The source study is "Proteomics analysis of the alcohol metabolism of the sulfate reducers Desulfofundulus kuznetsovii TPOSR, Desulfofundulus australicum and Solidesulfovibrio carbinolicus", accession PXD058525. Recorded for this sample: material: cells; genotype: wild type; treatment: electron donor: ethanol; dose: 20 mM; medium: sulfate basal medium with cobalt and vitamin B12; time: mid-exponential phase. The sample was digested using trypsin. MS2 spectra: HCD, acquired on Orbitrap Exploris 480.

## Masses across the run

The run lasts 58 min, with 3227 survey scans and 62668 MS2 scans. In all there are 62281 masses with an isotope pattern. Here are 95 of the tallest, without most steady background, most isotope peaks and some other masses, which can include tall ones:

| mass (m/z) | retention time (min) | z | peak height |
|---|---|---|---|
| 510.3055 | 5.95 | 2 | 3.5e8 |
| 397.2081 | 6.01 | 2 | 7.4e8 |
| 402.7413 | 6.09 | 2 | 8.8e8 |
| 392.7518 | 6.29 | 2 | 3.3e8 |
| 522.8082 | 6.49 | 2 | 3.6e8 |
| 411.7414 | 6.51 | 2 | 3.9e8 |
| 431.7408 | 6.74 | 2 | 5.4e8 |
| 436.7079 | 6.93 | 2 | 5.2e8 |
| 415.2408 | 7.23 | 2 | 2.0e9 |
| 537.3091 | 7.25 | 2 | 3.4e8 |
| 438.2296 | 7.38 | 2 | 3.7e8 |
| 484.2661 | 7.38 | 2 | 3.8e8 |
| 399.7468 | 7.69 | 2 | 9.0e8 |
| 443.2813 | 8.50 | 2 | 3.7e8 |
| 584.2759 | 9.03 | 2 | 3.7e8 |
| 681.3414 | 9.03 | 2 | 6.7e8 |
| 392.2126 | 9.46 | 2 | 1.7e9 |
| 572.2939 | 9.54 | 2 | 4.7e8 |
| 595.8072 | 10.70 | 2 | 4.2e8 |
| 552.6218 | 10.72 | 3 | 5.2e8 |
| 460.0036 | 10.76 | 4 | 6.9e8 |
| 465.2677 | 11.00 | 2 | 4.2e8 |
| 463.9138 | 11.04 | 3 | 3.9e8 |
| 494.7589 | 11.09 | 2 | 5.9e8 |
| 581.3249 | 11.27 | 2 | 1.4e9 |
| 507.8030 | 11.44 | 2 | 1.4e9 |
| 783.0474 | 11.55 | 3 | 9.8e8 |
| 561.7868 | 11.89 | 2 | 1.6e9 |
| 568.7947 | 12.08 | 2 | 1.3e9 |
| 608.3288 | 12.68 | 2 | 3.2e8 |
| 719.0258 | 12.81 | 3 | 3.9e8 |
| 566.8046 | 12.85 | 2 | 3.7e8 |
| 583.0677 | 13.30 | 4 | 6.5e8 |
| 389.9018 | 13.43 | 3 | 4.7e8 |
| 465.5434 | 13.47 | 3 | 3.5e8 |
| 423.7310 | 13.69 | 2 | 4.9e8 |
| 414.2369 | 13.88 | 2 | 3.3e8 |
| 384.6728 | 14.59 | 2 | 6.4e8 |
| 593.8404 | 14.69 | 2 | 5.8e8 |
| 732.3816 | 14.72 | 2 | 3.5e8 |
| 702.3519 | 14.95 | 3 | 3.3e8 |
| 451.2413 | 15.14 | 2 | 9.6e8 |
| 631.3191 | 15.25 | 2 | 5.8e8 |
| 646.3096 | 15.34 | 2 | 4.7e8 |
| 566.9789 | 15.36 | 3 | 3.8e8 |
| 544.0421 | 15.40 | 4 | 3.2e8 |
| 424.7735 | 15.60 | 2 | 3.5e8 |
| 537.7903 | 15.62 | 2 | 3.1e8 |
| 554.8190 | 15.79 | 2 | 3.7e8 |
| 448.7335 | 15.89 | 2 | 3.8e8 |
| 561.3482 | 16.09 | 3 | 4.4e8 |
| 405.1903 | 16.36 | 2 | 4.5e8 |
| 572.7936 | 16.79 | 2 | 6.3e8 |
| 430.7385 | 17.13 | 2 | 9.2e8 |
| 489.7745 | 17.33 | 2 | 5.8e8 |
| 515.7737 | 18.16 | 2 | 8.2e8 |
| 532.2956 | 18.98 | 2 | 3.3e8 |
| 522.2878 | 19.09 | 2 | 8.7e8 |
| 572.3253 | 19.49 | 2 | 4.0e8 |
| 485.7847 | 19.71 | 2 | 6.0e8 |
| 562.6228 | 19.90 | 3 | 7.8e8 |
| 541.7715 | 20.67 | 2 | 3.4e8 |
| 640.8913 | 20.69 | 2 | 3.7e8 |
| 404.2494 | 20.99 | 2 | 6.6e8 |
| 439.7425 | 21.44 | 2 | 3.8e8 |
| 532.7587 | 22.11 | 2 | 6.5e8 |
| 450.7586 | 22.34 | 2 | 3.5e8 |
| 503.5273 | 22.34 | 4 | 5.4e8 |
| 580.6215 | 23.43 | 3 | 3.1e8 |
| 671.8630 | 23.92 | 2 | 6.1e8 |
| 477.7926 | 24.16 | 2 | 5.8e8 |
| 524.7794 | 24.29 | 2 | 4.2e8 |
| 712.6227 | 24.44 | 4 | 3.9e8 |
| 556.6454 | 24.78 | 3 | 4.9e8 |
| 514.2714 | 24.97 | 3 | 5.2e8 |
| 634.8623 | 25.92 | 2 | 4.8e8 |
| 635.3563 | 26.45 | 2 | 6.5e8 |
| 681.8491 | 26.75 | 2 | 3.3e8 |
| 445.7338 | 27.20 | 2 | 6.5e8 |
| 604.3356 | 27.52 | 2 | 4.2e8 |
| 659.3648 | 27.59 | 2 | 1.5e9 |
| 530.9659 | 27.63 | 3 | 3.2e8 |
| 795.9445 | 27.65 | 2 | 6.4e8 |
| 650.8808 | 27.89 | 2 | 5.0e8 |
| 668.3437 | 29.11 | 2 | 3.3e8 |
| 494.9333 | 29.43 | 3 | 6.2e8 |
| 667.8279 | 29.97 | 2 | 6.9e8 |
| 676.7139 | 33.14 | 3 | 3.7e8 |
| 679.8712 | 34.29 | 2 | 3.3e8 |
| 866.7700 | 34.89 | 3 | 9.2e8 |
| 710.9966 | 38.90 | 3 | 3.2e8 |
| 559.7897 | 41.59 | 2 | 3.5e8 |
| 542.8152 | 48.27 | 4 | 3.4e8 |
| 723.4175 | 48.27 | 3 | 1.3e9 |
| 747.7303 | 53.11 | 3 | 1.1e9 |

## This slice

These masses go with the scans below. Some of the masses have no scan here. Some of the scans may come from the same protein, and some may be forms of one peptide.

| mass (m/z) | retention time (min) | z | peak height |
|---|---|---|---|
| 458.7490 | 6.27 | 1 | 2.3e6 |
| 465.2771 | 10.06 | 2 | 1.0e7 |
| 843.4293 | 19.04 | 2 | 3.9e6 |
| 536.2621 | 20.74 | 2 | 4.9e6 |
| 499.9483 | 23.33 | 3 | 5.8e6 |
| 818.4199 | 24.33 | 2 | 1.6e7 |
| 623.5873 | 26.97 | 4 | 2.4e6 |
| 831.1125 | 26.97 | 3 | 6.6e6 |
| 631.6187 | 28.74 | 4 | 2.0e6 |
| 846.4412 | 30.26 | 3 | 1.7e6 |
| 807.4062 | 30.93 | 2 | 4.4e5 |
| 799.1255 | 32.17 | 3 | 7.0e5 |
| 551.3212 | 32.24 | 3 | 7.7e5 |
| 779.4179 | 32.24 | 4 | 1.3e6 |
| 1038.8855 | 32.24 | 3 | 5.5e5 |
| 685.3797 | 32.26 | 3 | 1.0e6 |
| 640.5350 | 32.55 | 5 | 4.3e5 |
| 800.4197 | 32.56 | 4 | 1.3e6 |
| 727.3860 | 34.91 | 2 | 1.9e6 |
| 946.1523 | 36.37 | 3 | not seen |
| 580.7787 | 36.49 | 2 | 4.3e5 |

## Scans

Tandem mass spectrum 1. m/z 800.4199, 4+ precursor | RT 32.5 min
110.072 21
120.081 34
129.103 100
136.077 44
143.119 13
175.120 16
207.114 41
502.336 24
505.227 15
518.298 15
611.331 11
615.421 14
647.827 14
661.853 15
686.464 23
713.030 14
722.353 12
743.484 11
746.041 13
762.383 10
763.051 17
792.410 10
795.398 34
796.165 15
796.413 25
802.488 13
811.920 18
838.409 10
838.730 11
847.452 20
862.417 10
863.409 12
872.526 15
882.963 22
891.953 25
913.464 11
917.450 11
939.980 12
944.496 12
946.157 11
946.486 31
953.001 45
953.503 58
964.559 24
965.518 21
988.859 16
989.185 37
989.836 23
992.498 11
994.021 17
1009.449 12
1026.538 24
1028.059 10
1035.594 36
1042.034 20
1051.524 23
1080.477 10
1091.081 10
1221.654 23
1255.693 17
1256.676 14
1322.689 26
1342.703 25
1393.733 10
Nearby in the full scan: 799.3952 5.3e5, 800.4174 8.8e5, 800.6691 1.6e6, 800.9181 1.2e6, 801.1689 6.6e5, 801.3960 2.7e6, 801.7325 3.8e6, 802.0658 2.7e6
Suggested sequence: AYKDNGIQEKFPLNTHSGYAYDALTLLR
Chance of being right: 90%
Other candidates: n/a
Peaks accounted for:
mz,ion
110.072,H immonium
120.081,F immonium
136.077,Y immonium
175.120,y1
207.114,a2
502.336,y4
518.298,y9^2+
615.421,y5
647.827,b11^2+
686.464,y6
762.383,b7
796.165,precursor-NH3^4+
796.413,precursor-NH3^4+ 13C
838.409,b22^3+
944.496,y17-NH3^2+
946.157,y25^3+
946.486,y25^3+ 13C
953.001,y17^2+
953.503,y17^2+ 13C
964.559,y8
988.859,y26^3+
989.185,y26^3+ 13C
992.498,b18-NH3^2+
1026.538,y18^2+
1035.594,y9
1255.693,y11
1342.703,y12

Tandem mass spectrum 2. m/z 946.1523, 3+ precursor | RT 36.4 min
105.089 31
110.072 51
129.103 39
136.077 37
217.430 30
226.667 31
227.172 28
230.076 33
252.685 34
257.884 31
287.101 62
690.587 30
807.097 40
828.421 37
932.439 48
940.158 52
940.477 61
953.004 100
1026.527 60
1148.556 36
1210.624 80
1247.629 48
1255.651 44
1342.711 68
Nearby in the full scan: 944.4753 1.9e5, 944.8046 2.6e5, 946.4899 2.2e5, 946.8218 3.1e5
Relative to scan 1, the neutral mass is about 362.22 Da lighter. The peaks in common include scan 1's y12, y17^2+ and y18^2+.
Suggested sequence: DNGIQEKFPLNTHSGYAYDALTLLR
Chance of being right: 90%
Other candidates: n/a
Peaks accounted for:
mz,ion
110.072,H immonium
136.077,Y immonium
230.076,b2
287.101,b3
932.439,b8
940.158,precursor-H2O^3+
940.477,precursor-NH3^3+
953.004,y17^2+
1026.527,y18^2+
1210.624,y21-NH3^2+
1255.651,y11
1342.711,y12

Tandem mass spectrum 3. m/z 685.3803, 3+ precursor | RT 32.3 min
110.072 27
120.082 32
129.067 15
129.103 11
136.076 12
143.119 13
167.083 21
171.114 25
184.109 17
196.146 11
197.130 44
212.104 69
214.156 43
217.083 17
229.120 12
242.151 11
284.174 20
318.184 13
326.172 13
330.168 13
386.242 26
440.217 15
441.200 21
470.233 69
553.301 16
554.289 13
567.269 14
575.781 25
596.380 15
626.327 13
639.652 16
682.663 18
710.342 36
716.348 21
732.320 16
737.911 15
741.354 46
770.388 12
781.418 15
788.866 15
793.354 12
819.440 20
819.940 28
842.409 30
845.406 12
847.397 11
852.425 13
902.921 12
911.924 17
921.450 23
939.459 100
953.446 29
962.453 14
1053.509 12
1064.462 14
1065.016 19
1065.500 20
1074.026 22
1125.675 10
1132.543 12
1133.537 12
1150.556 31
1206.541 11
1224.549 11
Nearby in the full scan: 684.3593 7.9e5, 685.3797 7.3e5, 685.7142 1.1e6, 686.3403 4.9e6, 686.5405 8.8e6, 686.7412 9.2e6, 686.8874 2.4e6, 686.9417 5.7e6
Suggested sequence: VAFVYPDHPYGLVPIPAAK
Chance of being right: 90%
Other candidates: n/a
Peaks accounted for:
mz,ion
110.072,H immonium
120.082,F immonium
129.103,y1-H2O
136.076,Y immonium
143.119,a2
171.114,b2
318.184,b3
386.242,y4
596.380,y6
737.911,y14^2+
819.440,y15^2+
819.940,y15^2+ 13C
1125.675,y11
Probable co-eluting peptide: QITDLLDAAGMKYHVYDETIPNPTDENVHK, 5+, precursor 686.34. Ions: b2 242.151, y2 284.174, y5 626.327, y6 741.354, y7 842.409, y8 939.459, y9 1053.509, y10 1150.556

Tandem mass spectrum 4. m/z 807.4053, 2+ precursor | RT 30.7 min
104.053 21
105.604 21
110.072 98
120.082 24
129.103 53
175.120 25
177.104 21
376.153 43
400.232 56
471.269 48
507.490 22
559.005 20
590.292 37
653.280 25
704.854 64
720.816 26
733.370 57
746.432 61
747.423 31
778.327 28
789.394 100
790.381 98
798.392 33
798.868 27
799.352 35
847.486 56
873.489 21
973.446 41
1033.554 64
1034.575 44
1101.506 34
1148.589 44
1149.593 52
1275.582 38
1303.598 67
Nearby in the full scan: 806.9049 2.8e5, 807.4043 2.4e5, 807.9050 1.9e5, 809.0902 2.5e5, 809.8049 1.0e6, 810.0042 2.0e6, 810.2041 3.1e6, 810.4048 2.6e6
Suggested sequence: FGPYDWTFKAPQR selected as M+1
Chance of being right: 99%
Other candidates: n/a
Peaks accounted for:
mz,ion
120.082,F immonium
175.120,y1
177.104,a2
376.153,int PYD
400.232,y3
471.269,y4
704.854,y11^2+
733.370,y12^2+
746.432,y6
798.392,precursor-NH3^2+
847.486,y7
1033.554,y8
1148.589,y9
1149.593,y9 13C

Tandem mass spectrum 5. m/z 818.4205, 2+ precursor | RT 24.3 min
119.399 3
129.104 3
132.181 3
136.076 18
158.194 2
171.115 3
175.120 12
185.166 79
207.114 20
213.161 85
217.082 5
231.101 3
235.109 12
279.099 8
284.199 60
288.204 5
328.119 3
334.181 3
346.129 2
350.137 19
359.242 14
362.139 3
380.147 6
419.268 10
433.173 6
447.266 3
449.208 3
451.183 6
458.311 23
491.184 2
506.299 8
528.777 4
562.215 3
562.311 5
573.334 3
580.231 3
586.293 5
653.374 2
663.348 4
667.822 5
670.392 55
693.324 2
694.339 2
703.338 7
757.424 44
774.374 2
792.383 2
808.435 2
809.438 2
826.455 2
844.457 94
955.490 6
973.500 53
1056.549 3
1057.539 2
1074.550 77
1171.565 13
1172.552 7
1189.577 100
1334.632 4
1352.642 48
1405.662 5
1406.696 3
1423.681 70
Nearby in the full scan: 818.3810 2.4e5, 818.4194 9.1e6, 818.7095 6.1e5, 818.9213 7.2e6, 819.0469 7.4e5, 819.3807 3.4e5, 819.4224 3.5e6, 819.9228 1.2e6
Suggested sequence: LVAYDTESSPDVALR
Chance of being right: 99%
Other candidates: n/a
Peaks accounted for:
mz,ion
136.076,Y immonium
171.115,int VA
175.120,y1
185.166,a2
207.114,int AY-CO
213.161,b2
217.082,int DT
231.101,int TE
235.109,int AY
279.099,int YD
284.199,b3
288.204,y2
334.181,int VAY
346.129,int DTE
350.137,int AYD
359.242,y3
362.139,int YDT-H2O
380.147,int YDT
419.268,a4
447.266,b4
449.208,int VAYD
451.183,int AYDT
458.311,y4
528.777,y10-H2O^2+
573.334,y5
586.293,y11-H2O^2+
667.822,y12-H2O^2+
670.392,y6
703.338,y13-H2O^2+
757.424,y7
774.374,b7-H2O
792.383,b7
844.457,y8
955.490,y9-H2O
973.500,y9
1074.550,y10
1171.565,y11-H2O
1172.552,y11-NH3
1189.577,y11
1334.632,y12-H2O
1352.642,y12
1405.662,y13-H2O
1423.681,y13

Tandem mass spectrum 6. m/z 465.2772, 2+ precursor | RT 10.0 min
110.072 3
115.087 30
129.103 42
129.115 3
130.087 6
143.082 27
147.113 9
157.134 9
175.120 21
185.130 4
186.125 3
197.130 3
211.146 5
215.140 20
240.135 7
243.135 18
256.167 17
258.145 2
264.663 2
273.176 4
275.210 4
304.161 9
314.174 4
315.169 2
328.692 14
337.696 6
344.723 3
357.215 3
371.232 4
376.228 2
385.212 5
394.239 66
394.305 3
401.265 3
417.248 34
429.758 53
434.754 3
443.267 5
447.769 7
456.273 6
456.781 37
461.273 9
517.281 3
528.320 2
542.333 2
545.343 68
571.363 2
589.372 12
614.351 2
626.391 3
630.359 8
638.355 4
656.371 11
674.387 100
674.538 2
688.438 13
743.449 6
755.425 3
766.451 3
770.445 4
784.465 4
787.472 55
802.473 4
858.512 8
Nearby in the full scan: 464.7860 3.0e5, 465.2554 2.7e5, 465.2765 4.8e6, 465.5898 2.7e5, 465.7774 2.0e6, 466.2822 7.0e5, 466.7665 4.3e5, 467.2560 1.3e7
Suggested sequence: AALEKLER
Chance of being right: 99%
Other candidates: n/a
Peaks accounted for:
mz,ion
115.087,a2
129.115,R immonium
143.082,b2
157.134,int AL-CO
175.120,y1
185.130,int AL
215.140,int LE-CO
240.135,int EK-H2O
243.135,int LE
256.167,b3
258.145,int EK
264.663,y4-NH3^2+
273.176,y4^2+
304.161,y2
314.174,int ALE
328.692,y5-H2O^2+
337.696,y5^2+
357.215,a4
371.232,int LEK
385.212,b4
394.239,y6^2+
417.248,y3
429.758,y7^2+
456.273,precursor-H2O^2+
528.320,y4-NH3
545.343,y4
626.391,b6
656.371,y5-H2O
674.387,y5
770.445,y6-NH3
787.472,y6
858.512,y7

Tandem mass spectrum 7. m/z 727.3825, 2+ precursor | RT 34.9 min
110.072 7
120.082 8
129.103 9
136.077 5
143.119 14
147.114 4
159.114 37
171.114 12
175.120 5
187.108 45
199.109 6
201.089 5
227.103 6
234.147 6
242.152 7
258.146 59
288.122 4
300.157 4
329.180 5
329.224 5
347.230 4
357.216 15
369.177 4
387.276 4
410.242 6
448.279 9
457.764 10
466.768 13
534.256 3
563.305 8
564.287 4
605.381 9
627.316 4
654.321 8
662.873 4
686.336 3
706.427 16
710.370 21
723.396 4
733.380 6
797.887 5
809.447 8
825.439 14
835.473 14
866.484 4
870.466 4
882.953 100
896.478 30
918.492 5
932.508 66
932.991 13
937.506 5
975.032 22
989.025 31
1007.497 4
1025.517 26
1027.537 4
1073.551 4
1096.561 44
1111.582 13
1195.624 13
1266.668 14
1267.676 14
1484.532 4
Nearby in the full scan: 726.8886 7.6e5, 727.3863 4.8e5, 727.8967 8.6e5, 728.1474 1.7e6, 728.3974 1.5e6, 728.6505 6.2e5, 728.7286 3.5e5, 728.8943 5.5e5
Suggested sequence: no reliable match
Part of the spectrum fits: VAELRQEVADGRPLDDVLPETFAIVR, 4+, precursor 727.90. Ions: b2 171.114, y1 175.120, b3 300.157, y5 605.381, y6 706.427, y7 835.473, b10 1111.582

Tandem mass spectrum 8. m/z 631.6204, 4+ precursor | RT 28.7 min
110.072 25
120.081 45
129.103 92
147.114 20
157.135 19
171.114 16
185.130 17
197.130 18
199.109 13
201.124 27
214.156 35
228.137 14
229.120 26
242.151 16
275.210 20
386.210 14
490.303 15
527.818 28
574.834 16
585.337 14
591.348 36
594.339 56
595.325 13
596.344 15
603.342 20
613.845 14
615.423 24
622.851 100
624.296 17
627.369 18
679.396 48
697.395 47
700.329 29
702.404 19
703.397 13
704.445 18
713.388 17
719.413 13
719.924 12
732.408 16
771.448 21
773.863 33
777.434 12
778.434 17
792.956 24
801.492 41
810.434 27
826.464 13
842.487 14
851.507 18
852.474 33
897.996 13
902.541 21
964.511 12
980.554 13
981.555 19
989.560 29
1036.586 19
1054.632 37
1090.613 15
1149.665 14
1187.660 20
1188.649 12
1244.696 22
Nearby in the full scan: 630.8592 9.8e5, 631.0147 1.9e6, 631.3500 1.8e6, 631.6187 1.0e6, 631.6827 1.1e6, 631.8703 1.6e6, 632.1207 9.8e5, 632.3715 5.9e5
Suggested sequence: QLVEGDKVLAIIGPTSTGEGLAVKK
Chance of being right: 99%
Other candidates: n/a
Peaks accounted for:
mz,ion
129.103,y1-H2O
147.114,y1
214.156,a2
242.151,b2
275.210,y2
574.834,b11-H2O^2+
585.337,y12-H2O^2+
594.339,y12^2+
613.845,y13-H2O^2+
615.423,y6
622.851,y13^2+
624.296,b6-H2O
627.369,precursor-NH3^4+
679.396,y14^2+
771.448,y16^2+
801.492,y8
902.541,y9
989.560,y10
1036.586,b10-NH3
1090.613,y11
1149.665,b11-NH3
1187.660,y12
1244.696,y13

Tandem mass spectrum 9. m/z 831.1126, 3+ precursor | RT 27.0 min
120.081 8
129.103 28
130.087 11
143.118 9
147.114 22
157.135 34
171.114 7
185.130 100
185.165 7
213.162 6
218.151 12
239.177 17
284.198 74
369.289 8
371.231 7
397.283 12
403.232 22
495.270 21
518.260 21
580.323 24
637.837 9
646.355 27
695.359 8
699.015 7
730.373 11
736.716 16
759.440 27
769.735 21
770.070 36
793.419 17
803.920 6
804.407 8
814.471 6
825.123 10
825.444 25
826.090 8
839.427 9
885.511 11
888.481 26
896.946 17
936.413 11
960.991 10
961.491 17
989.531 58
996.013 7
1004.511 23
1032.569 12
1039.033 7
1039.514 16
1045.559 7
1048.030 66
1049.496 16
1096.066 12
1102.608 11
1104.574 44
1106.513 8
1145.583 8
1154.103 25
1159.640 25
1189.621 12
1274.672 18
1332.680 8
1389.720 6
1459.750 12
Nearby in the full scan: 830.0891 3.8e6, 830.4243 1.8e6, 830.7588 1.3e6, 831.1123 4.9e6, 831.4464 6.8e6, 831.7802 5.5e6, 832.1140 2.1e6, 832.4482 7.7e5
Suggested sequence: IAVLSSKDAFGQDGLTELKDNAAK
Chance of being right: 99%
Other candidates: n/a
Peaks accounted for:
mz,ion
120.081,F immonium
129.103,y1-H2O
130.087,y1-NH3
143.118,int AV-CO
147.114,y1
157.135,a2
171.114,int AV
185.130,b2
185.165,int VL-CO
213.162,int VL
218.151,y2
284.198,b3
369.289,a4
371.231,int ELK
397.283,b4
403.232,y4
495.270,y9^2+
518.260,y5
580.323,y11^2+
637.837,y12^2+
646.355,y6
695.359,b14^2+
730.373,y14^2+
736.716,y21^3+
759.440,y7
769.735,y22^3+
770.070,y22^3+ 13C
793.419,b16-H2O^2+
803.920,y15^2+
814.471,b8
839.427,y16^2+
885.511,b9
888.481,y8
896.946,y17^2+
960.991,y18^2+
961.491,y18^2+ 13C
989.531,y9
1004.511,y19^2+
1032.569,b10
1039.514,y20-NH3^2+
1048.030,y20^2+
1102.608,y10
1104.574,y21^2+
1145.583,y22-NH3^2+
1154.103,y22^2+
1159.640,y11
1189.621,y23^2+
1274.672,y12
1332.680,b13
1389.720,b14
1459.750,y14

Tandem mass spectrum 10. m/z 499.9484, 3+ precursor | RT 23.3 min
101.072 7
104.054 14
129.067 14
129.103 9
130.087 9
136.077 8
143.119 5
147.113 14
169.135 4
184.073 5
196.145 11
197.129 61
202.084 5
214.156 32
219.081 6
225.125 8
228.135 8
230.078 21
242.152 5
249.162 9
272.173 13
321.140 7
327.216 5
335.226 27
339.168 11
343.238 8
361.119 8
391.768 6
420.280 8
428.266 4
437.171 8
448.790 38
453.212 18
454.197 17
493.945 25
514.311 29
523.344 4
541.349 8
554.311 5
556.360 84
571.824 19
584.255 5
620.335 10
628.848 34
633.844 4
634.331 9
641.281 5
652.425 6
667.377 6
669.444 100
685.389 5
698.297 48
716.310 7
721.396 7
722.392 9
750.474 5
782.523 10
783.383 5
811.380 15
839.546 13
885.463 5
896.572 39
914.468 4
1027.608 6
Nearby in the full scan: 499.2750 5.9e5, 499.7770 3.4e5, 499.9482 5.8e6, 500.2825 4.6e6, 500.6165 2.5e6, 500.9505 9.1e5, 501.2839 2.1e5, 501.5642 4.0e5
Suggested sequence: QINDMGGILGRPVK
Chance of being right: 99%
Other candidates: n/a
Peaks accounted for:
mz,ion
101.072,a1
104.054,M immonium
129.103,y1-H2O
130.087,y1-NH3
147.113,y1
169.135,int PV-CO
197.129,int PV
202.084,int ND-CO
214.156,a2
225.125,b2-NH3
228.135,int IN
230.078,int ND
242.152,b2
327.216,int LGR
335.226,y6^2+
339.168,b3-NH3
343.238,y3
361.119,int NDM
391.768,y7^2+
420.280,y8^2+
448.790,y9^2+
453.212,b4-H2O
454.197,b4-NH3
493.945,precursor-H2O^3+
514.311,y10^2+
556.360,y5
571.824,y11^2+
584.255,b5-H2O
620.335,y12-NH3^2+
628.848,y12^2+
641.281,b6-H2O
669.444,y6
685.389,y13^2+
698.297,b7-H2O
716.310,b7
782.523,y7
811.380,b8-H2O
839.546,y8
896.572,y9
1027.608,y10

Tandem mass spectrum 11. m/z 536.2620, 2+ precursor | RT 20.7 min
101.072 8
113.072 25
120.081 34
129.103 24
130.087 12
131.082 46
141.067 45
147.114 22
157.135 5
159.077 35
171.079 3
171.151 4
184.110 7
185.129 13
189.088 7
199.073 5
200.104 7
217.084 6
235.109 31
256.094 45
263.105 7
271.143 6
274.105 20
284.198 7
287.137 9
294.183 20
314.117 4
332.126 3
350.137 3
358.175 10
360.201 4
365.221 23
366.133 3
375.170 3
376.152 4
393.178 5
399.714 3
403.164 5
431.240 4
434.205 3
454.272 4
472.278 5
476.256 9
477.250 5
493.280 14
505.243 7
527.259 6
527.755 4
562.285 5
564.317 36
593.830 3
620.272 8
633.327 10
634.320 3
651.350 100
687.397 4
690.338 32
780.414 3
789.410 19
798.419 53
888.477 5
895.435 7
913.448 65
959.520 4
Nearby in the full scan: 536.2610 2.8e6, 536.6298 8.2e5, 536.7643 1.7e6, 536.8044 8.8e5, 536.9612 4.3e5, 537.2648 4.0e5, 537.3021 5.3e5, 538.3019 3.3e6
Suggested sequence: GTDFSAQAFK
Chance of being right: 99%
Other candidates: n/a
Peaks accounted for:
mz,ion
101.072,Q immonium
120.081,F immonium
129.103,y1-H2O
130.087,y1-NH3
131.082,a2
141.067,b2-H2O
147.114,y1
159.077,b2
189.088,int TD-CO
199.073,int TD-H2O
200.104,int AQ
217.084,int TD
235.109,int FS
256.094,b3-H2O
263.105,int DF
271.143,int AQA
274.105,b3
287.137,int SAQ
294.183,y2
332.126,int DFS-H2O
350.137,int DFS
358.175,int SAQA
365.221,y3
399.714,y7^2+
403.164,b4-H2O
434.205,int FSAQ
476.256,y4-NH3
493.280,y4
527.259,precursor-H2O^2+
564.317,y5
634.320,y6-NH3
651.350,y6
780.414,y7-H2O
798.419,y7
895.435,y8-H2O
913.448,y8

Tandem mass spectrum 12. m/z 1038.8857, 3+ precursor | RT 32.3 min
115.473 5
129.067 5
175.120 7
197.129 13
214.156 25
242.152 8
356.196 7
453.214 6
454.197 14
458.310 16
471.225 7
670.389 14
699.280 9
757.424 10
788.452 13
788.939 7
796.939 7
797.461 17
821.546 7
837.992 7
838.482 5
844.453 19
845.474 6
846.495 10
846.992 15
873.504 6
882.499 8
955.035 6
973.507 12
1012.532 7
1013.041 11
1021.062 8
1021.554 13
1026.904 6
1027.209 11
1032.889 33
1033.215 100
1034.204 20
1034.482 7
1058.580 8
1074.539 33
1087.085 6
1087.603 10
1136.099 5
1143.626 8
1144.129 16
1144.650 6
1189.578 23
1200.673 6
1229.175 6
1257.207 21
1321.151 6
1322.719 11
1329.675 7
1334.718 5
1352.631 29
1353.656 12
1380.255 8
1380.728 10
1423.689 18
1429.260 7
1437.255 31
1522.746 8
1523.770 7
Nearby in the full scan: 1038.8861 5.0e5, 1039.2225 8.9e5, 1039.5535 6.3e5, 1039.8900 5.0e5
Against scan 5, the neutral mass is about 1478.81 Da heavier. Shared peaks include that scan's y6, y7, y8, y9, y10, y11, y12 and y13.
Suggested sequence: QINDMGGILGRPVKLVAYDTESSPDVALR
Chance of being right: 99%
Other candidates: n/a
Peaks accounted for:
mz,ion
175.120,y1
197.129,int PV
214.156,a2
242.152,b2
356.196,b3
453.214,b4-H2O
454.197,b4-NH3
458.310,y4
471.225,b4
670.389,y6
699.280,b7-NH3
757.424,y7
788.452,b15-NH3^2+
796.939,b15^2+
837.992,b16-NH3^2+
844.453,y8
846.495,b16^2+
846.992,b16^2+ 13C
873.504,b17-NH3^2+
955.035,b18-NH3^2+
973.507,y9
1012.532,b19-NH3^2+
1013.041,b19-NH3^2+ 13C
1021.062,b19^2+
1032.889,precursor-H2O^3+
1033.215,precursor-NH3^3+
1058.580,y19^2+
1074.539,y10
1087.085,y20^2+
1136.099,b21^2+
1143.626,y21^2+
1144.129,y21^2+ 13C
1189.578,y11
1257.207,y24^2+
1322.719,y25^2+
1334.718,b13-NH3
1352.631,y12
1380.255,y26^2+
1423.689,y13
1437.255,y27^2+
1522.746,y14

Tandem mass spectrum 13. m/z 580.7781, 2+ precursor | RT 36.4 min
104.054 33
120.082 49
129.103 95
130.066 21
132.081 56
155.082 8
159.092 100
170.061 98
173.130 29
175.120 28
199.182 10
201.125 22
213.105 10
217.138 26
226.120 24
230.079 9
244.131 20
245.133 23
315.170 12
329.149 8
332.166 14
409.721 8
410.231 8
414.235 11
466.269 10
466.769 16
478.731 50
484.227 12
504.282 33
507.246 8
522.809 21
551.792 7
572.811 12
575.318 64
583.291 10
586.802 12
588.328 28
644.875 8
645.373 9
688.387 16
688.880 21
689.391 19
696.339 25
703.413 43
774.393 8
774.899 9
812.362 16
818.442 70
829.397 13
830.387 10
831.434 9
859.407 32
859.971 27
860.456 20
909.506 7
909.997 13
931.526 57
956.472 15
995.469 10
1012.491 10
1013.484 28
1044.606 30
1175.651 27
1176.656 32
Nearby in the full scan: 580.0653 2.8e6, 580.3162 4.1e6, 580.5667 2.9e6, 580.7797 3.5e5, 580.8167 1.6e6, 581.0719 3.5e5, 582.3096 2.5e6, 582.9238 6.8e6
Suggested sequence: FGPYDWTFK
Chance of being right: 99%
Other candidates: n/a
Peaks accounted for:
mz,ion
120.082,F immonium
129.103,y1-H2O
159.092,W immonium
478.731,y7^2+
507.246,y8^2+
696.339,y5
859.407,y6
956.472,y7
995.469,y8-H2O
1013.484,y8
Probable co-eluting peptide: WADKVGGDISIMLLDKASLER, 4+, precursor 580.06. Ions: y1 175.120, y4 504.282, y5 575.318, y6 703.413, y7 818.442, b8 829.397, y8 931.526, y10 1175.651

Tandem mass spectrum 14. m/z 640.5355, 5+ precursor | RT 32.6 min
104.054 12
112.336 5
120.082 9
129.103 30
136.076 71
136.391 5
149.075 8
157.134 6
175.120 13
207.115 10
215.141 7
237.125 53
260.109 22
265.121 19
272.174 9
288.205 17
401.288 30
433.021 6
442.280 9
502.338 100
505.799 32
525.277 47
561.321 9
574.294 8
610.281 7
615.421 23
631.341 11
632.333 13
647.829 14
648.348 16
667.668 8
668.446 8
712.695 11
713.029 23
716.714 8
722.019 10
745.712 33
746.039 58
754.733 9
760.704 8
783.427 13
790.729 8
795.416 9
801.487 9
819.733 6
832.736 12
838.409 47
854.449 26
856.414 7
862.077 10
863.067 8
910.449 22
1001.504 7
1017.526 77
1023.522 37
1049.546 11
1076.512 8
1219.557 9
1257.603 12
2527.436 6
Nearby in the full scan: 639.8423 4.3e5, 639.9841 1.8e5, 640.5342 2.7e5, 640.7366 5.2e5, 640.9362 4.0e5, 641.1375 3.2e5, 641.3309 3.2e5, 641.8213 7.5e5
Same neutral mass as scan 1, in a different charge state and at about the same time. Shared peaks include that scan's b11^2+, y1, y4 and y5.
Suggested sequence: AYKDNGIQEKFPLNTHSGYAYDALTLLR
Chance of being right: 90%
Other candidates: n/a
Peaks accounted for:
mz,ion
120.082,F immonium
136.076,Y immonium
175.120,y1
207.115,a2
215.141,int LT
288.205,y2
401.288,y3
502.338,y4
574.294,b10^2+
615.421,y5
647.829,b11^2+
667.668,b18^3+
668.446,y6-H2O
722.019,b19^3+
801.487,y7
862.077,b23^3+
1017.526,y18-H2O^2+

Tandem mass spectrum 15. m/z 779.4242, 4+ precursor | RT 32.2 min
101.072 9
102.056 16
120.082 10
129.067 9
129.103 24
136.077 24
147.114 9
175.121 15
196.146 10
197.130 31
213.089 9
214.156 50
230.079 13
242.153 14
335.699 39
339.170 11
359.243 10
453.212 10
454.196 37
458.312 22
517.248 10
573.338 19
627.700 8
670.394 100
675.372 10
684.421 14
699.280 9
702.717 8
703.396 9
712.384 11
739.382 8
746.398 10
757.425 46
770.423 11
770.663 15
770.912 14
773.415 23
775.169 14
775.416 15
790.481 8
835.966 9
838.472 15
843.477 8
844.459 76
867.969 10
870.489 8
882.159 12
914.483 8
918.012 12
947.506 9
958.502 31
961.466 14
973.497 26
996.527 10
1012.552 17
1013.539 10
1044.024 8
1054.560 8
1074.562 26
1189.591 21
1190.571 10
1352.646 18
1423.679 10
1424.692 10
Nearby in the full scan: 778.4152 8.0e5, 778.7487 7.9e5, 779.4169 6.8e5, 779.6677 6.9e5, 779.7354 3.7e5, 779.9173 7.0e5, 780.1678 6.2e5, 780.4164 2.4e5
The same neutral mass as scan 12, in a different charge state and at about the same time. Shared peaks include scan 12's y6, y7, y8, y9, y10, y11, y12 and y13.
Suggested sequence: QINDMGGILGRPVKLVAYDTESSPDVALR
Chance of being right: 90%
Other candidates: n/a
Peaks accounted for:
mz,ion
101.072,a1
102.056,E immonium
136.077,Y immonium
175.121,y1
197.130,int PV
213.089,int PD
214.156,a2
230.079,int ND
242.153,b2
335.699,y6^2+
339.170,b3-NH3
359.243,y3
453.212,b4-H2O
454.196,b4-NH3
458.312,y4
573.338,y5
670.394,y6
699.280,b7-NH3
757.425,y7
775.169,precursor-NH3^4+
775.416,precursor-NH3^4+ 13C
838.472,y24^3+
844.459,y8
882.159,y25^3+
958.502,y27^3+
973.497,y9
1012.552,b19-NH3^2+
1074.562,y10
1189.591,y11
1352.646,y12
1423.679,y13
1424.692,y13 13C

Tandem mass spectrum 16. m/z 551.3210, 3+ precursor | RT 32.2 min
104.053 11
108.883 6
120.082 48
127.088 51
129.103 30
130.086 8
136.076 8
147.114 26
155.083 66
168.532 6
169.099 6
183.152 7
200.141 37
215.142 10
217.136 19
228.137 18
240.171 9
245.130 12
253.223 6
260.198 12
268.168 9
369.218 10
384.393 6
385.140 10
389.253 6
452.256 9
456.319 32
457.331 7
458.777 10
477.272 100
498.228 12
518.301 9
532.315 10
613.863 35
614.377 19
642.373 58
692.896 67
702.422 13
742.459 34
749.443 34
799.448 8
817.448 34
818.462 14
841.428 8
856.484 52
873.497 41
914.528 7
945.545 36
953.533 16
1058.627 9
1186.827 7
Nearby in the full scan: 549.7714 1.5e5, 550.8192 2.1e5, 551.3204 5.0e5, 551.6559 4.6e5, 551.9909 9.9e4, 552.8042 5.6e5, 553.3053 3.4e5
Suggested sequence: GPLTGPAIKDALETLR
Chance of being right: 99%
Other candidates: n/a
Peaks accounted for:
mz,ion
127.088,a2
155.083,b2
169.099,int PA
215.142,int LT
240.171,a3
268.168,b3
369.218,b4
389.253,y3
518.301,y4
532.315,y15^3+
613.863,y11^2+
642.373,y12^2+
692.896,y13^2+
702.422,y6
749.443,y14^2+
799.448,y7-H2O
817.448,y7
945.545,y8
1058.627,y9

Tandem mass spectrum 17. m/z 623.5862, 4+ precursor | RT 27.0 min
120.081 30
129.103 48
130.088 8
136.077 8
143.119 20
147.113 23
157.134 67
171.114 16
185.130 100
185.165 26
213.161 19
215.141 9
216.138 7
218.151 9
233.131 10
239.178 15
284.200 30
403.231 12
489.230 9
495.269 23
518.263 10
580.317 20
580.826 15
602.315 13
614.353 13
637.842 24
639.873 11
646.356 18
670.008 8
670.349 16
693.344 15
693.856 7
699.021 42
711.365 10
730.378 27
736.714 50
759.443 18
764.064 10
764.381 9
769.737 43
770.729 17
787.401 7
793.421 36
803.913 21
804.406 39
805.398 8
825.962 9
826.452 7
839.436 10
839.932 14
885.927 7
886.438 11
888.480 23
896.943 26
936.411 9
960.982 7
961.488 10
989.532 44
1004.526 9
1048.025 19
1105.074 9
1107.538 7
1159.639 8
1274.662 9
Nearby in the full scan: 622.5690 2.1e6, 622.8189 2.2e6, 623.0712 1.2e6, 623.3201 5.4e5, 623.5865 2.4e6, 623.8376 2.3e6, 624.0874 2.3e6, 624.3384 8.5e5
Same neutral mass as scan 9, in a different charge state and at about the same time. Recurring here: scan 9's y14^2+, y15^2+, y16^2+, y17^2+, y18^2+, y20^2+, y21^3+ and y22^3+.
Suggested sequence: IAVLSSKDAFGQDGLTELKDNAAK
Chance of being right: 99%
Other candidates: n/a
Peaks accounted for:
mz,ion
120.081,F immonium
129.103,y1-H2O
130.088,y1-NH3
143.119,int AV-CO
147.113,y1
157.134,a2
171.114,int AV
185.130,b2
185.165,int VL-CO
213.161,int VL
215.141,int LT
218.151,y2
284.200,b3
403.231,y4
495.269,y9^2+
518.263,y5
580.317,y11^2+
637.842,y12^2+
646.356,y6
670.008,y19^3+
670.349,y19^3+ 13C
693.344,y13-NH3^2+
699.021,y20^3+
730.378,y14^2+
736.714,y21^3+
759.443,y7
769.737,y22^3+
793.421,y23^3+
803.913,y15^2+
839.436,y16^2+
839.932,y16^2+ 13C
888.480,y8
896.943,y17^2+
960.982,y18^2+
961.488,y18^2+ 13C
989.532,y9
1048.025,y20^2+
1159.639,y11
1274.662,y12

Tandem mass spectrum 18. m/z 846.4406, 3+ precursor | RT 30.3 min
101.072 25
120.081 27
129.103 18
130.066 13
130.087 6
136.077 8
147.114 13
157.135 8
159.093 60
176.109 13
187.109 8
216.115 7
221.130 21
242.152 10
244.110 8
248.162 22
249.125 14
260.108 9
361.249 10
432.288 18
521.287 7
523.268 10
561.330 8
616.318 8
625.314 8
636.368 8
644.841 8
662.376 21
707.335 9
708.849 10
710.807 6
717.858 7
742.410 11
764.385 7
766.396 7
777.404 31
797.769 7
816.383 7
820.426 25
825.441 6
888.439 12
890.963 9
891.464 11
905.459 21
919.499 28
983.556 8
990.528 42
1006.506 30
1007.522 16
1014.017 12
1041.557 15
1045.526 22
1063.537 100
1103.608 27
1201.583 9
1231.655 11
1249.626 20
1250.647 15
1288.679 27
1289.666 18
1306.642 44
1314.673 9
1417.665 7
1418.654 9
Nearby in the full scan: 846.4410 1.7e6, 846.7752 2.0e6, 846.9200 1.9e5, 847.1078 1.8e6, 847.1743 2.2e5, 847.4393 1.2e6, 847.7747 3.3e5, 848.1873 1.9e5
Suggested sequence: FTSQDKIVALQGWGTQDTEALTK
Chance of being right: 99%
Other candidates: n/a
Peaks accounted for:
mz,ion
101.072,Q immonium
120.081,F immonium
129.103,y1-H2O
130.087,y1-NH3
147.114,y1
159.093,W immonium
216.115,int GW-CO
221.130,a2
242.152,int LQ
244.110,int GW
248.162,y2
249.125,b2
361.249,y3
432.288,y4
523.268,y10-H2O^2+
561.330,y5
625.314,y11^2+
644.841,b12^2+
662.376,y6
707.335,b6
708.849,y13-H2O^2+
717.858,y13^2+
766.396,b14^2+
777.404,y7
820.426,b7
888.439,y8-NH3
905.459,y8
919.499,b8
990.528,b9
1006.506,y9
1045.526,y10-H2O
1063.537,y10
1103.608,b10
1231.655,b11
1249.626,y11
1288.679,b12
1306.642,y12
1417.665,y13-NH3

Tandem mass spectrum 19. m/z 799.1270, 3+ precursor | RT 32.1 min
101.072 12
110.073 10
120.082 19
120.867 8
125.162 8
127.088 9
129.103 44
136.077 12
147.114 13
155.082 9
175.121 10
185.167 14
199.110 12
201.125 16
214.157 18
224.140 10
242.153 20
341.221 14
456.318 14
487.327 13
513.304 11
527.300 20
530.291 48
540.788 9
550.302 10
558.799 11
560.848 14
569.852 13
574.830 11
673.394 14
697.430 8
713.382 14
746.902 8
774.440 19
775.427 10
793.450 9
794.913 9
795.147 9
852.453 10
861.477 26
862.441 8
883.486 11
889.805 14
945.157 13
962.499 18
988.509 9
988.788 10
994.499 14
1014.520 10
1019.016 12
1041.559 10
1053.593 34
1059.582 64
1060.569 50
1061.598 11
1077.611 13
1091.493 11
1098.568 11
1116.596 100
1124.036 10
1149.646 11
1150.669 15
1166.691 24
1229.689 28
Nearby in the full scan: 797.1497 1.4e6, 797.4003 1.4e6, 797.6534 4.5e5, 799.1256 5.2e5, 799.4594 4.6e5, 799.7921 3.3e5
Against scan 8, this peptide measures about 128.09 Da lighter. Shared peaks include that scan's b2 and y1. Shifted by that mass: scan 8's y6 to 487.327 (y5 here), y8 to 673.394 (y7 here), y9 to 774.440 (y8 here), y10 to 861.477 (y9 here), y11 to 962.499 (y10 here).
Suggested sequence: QLVEGDKVLAIIGPTSTGEGLAVK
Chance of being right: 99%
Other candidates: n/a
Peaks accounted for:
mz,ion
101.072,a1
127.088,int GP-CO
129.103,y1-H2O
147.114,y1
155.082,int GP
199.110,int PT
214.157,a2
224.140,b2-H2O
242.153,b2
341.221,b3
487.327,y5
527.300,b10^2+
530.291,y11^2+
558.799,y12^2+
574.830,b11-H2O^2+
673.394,y7
774.440,y8
793.450,precursor-NH3^3+
852.453,b8-NH3
861.477,y9
962.499,y10
1041.559,y11-H2O
1053.593,b10
1059.582,y11
1077.611,y22^2+
1098.568,y12-H2O
1116.596,y12
1149.646,b11-NH3
1166.691,b11
1229.689,y13

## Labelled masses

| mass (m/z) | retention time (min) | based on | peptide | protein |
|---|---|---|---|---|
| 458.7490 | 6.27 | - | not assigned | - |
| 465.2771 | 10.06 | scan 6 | AALEKLER | ABC transporter substrate-binding protein (A0A4P6HHN4) |
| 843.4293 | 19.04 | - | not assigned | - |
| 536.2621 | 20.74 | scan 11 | GTDFSAQAFK | ABC transporter substrate-binding protein (A0A4P6HHN4) |
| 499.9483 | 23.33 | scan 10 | QINDMGGILGRPVK | ABC transporter substrate-binding protein (A0A4P6HHN4) |
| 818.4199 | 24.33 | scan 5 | LVAYDTESSPDVALR | ABC transporter substrate-binding protein (A0A4P6HHN4) |
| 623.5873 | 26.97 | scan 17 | IAVLSSKDAFGQDGLTELKDNAAK | ABC transporter substrate-binding protein (A0A4P6HHN4) |
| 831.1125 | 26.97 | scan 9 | IAVLSSKDAFGQDGLTELKDNAAK | ABC transporter substrate-binding protein (A0A4P6HHN4) |
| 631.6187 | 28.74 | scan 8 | QLVEGDKVLAIIGPTSTGEGLAVKK | ABC transporter substrate-binding protein (A0A4P6HHN4) |
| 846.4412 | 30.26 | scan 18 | FTSQDKIVALQGWGTQDTEALTK | ABC transporter substrate-binding protein (A0A4P6HPM1) |
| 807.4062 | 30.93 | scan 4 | FGPYDWTFKAPQR selected as M+1 | ABC transporter substrate-binding protein (A0A4P6HHN4) |
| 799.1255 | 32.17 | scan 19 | QLVEGDKVLAIIGPTSTGEGLAVK | ABC transporter substrate-binding protein (A0A4P6HHN4) |
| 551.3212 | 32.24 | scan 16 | GPLTGPAIKDALETLR | ABC transporter substrate-binding protein (A0A4P6HPM1) |
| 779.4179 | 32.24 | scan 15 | QINDMGGILGRPVKLVAYDTESSPDVALR | ABC transporter substrate-binding protein (A0A4P6HHN4) |
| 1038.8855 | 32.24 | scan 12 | QINDMGGILGRPVKLVAYDTESSPDVALR | ABC transporter substrate-binding protein (A0A4P6HHN4) |
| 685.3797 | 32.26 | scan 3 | VAFVYPDHPYGLVPIPAAK | ABC transporter substrate-binding protein (A0A4P6HPM1) |
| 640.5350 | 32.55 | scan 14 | AYKDNGIQEKFPLNTHSGYAYDALTLLR | ABC transporter substrate-binding protein (A0A4P6HHN4) |
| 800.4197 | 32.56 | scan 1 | AYKDNGIQEKFPLNTHSGYAYDALTLLR | ABC transporter substrate-binding protein (A0A4P6HHN4) |
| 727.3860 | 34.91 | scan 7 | not assigned | - |
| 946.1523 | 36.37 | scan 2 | DNGIQEKFPLNTHSGYAYDALTLLR | ABC transporter substrate-binding protein (A0A4P6HHN4) |
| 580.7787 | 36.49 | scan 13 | FGPYDWTFK | ABC transporter substrate-binding protein (A0A4P6HHN4) |

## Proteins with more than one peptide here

- Scans 1, 2, 4, 5, 6, 8, 9, 10, 11, 12, 13, 14, 15, 17 and 19: 12 peptides of ABC transporter substrate-binding protein (C3Y92_03120, A0A4P6HHN4, Solidesulfovibrio carbinolicus). These scans cover residues 57-85, 89-113, 137-149, 169-192, 207-216, 302-329 and 345-352 of its 389 residues.
- Scans 3, 16 and 18: 3 peptides of ABC transporter substrate-binding protein (C3Y92_15970, A0A4P6HPM1, Solidesulfovibrio carbinolicus). These scans cover residues 90-112, 169-187 and 325-340 of its 391 residues.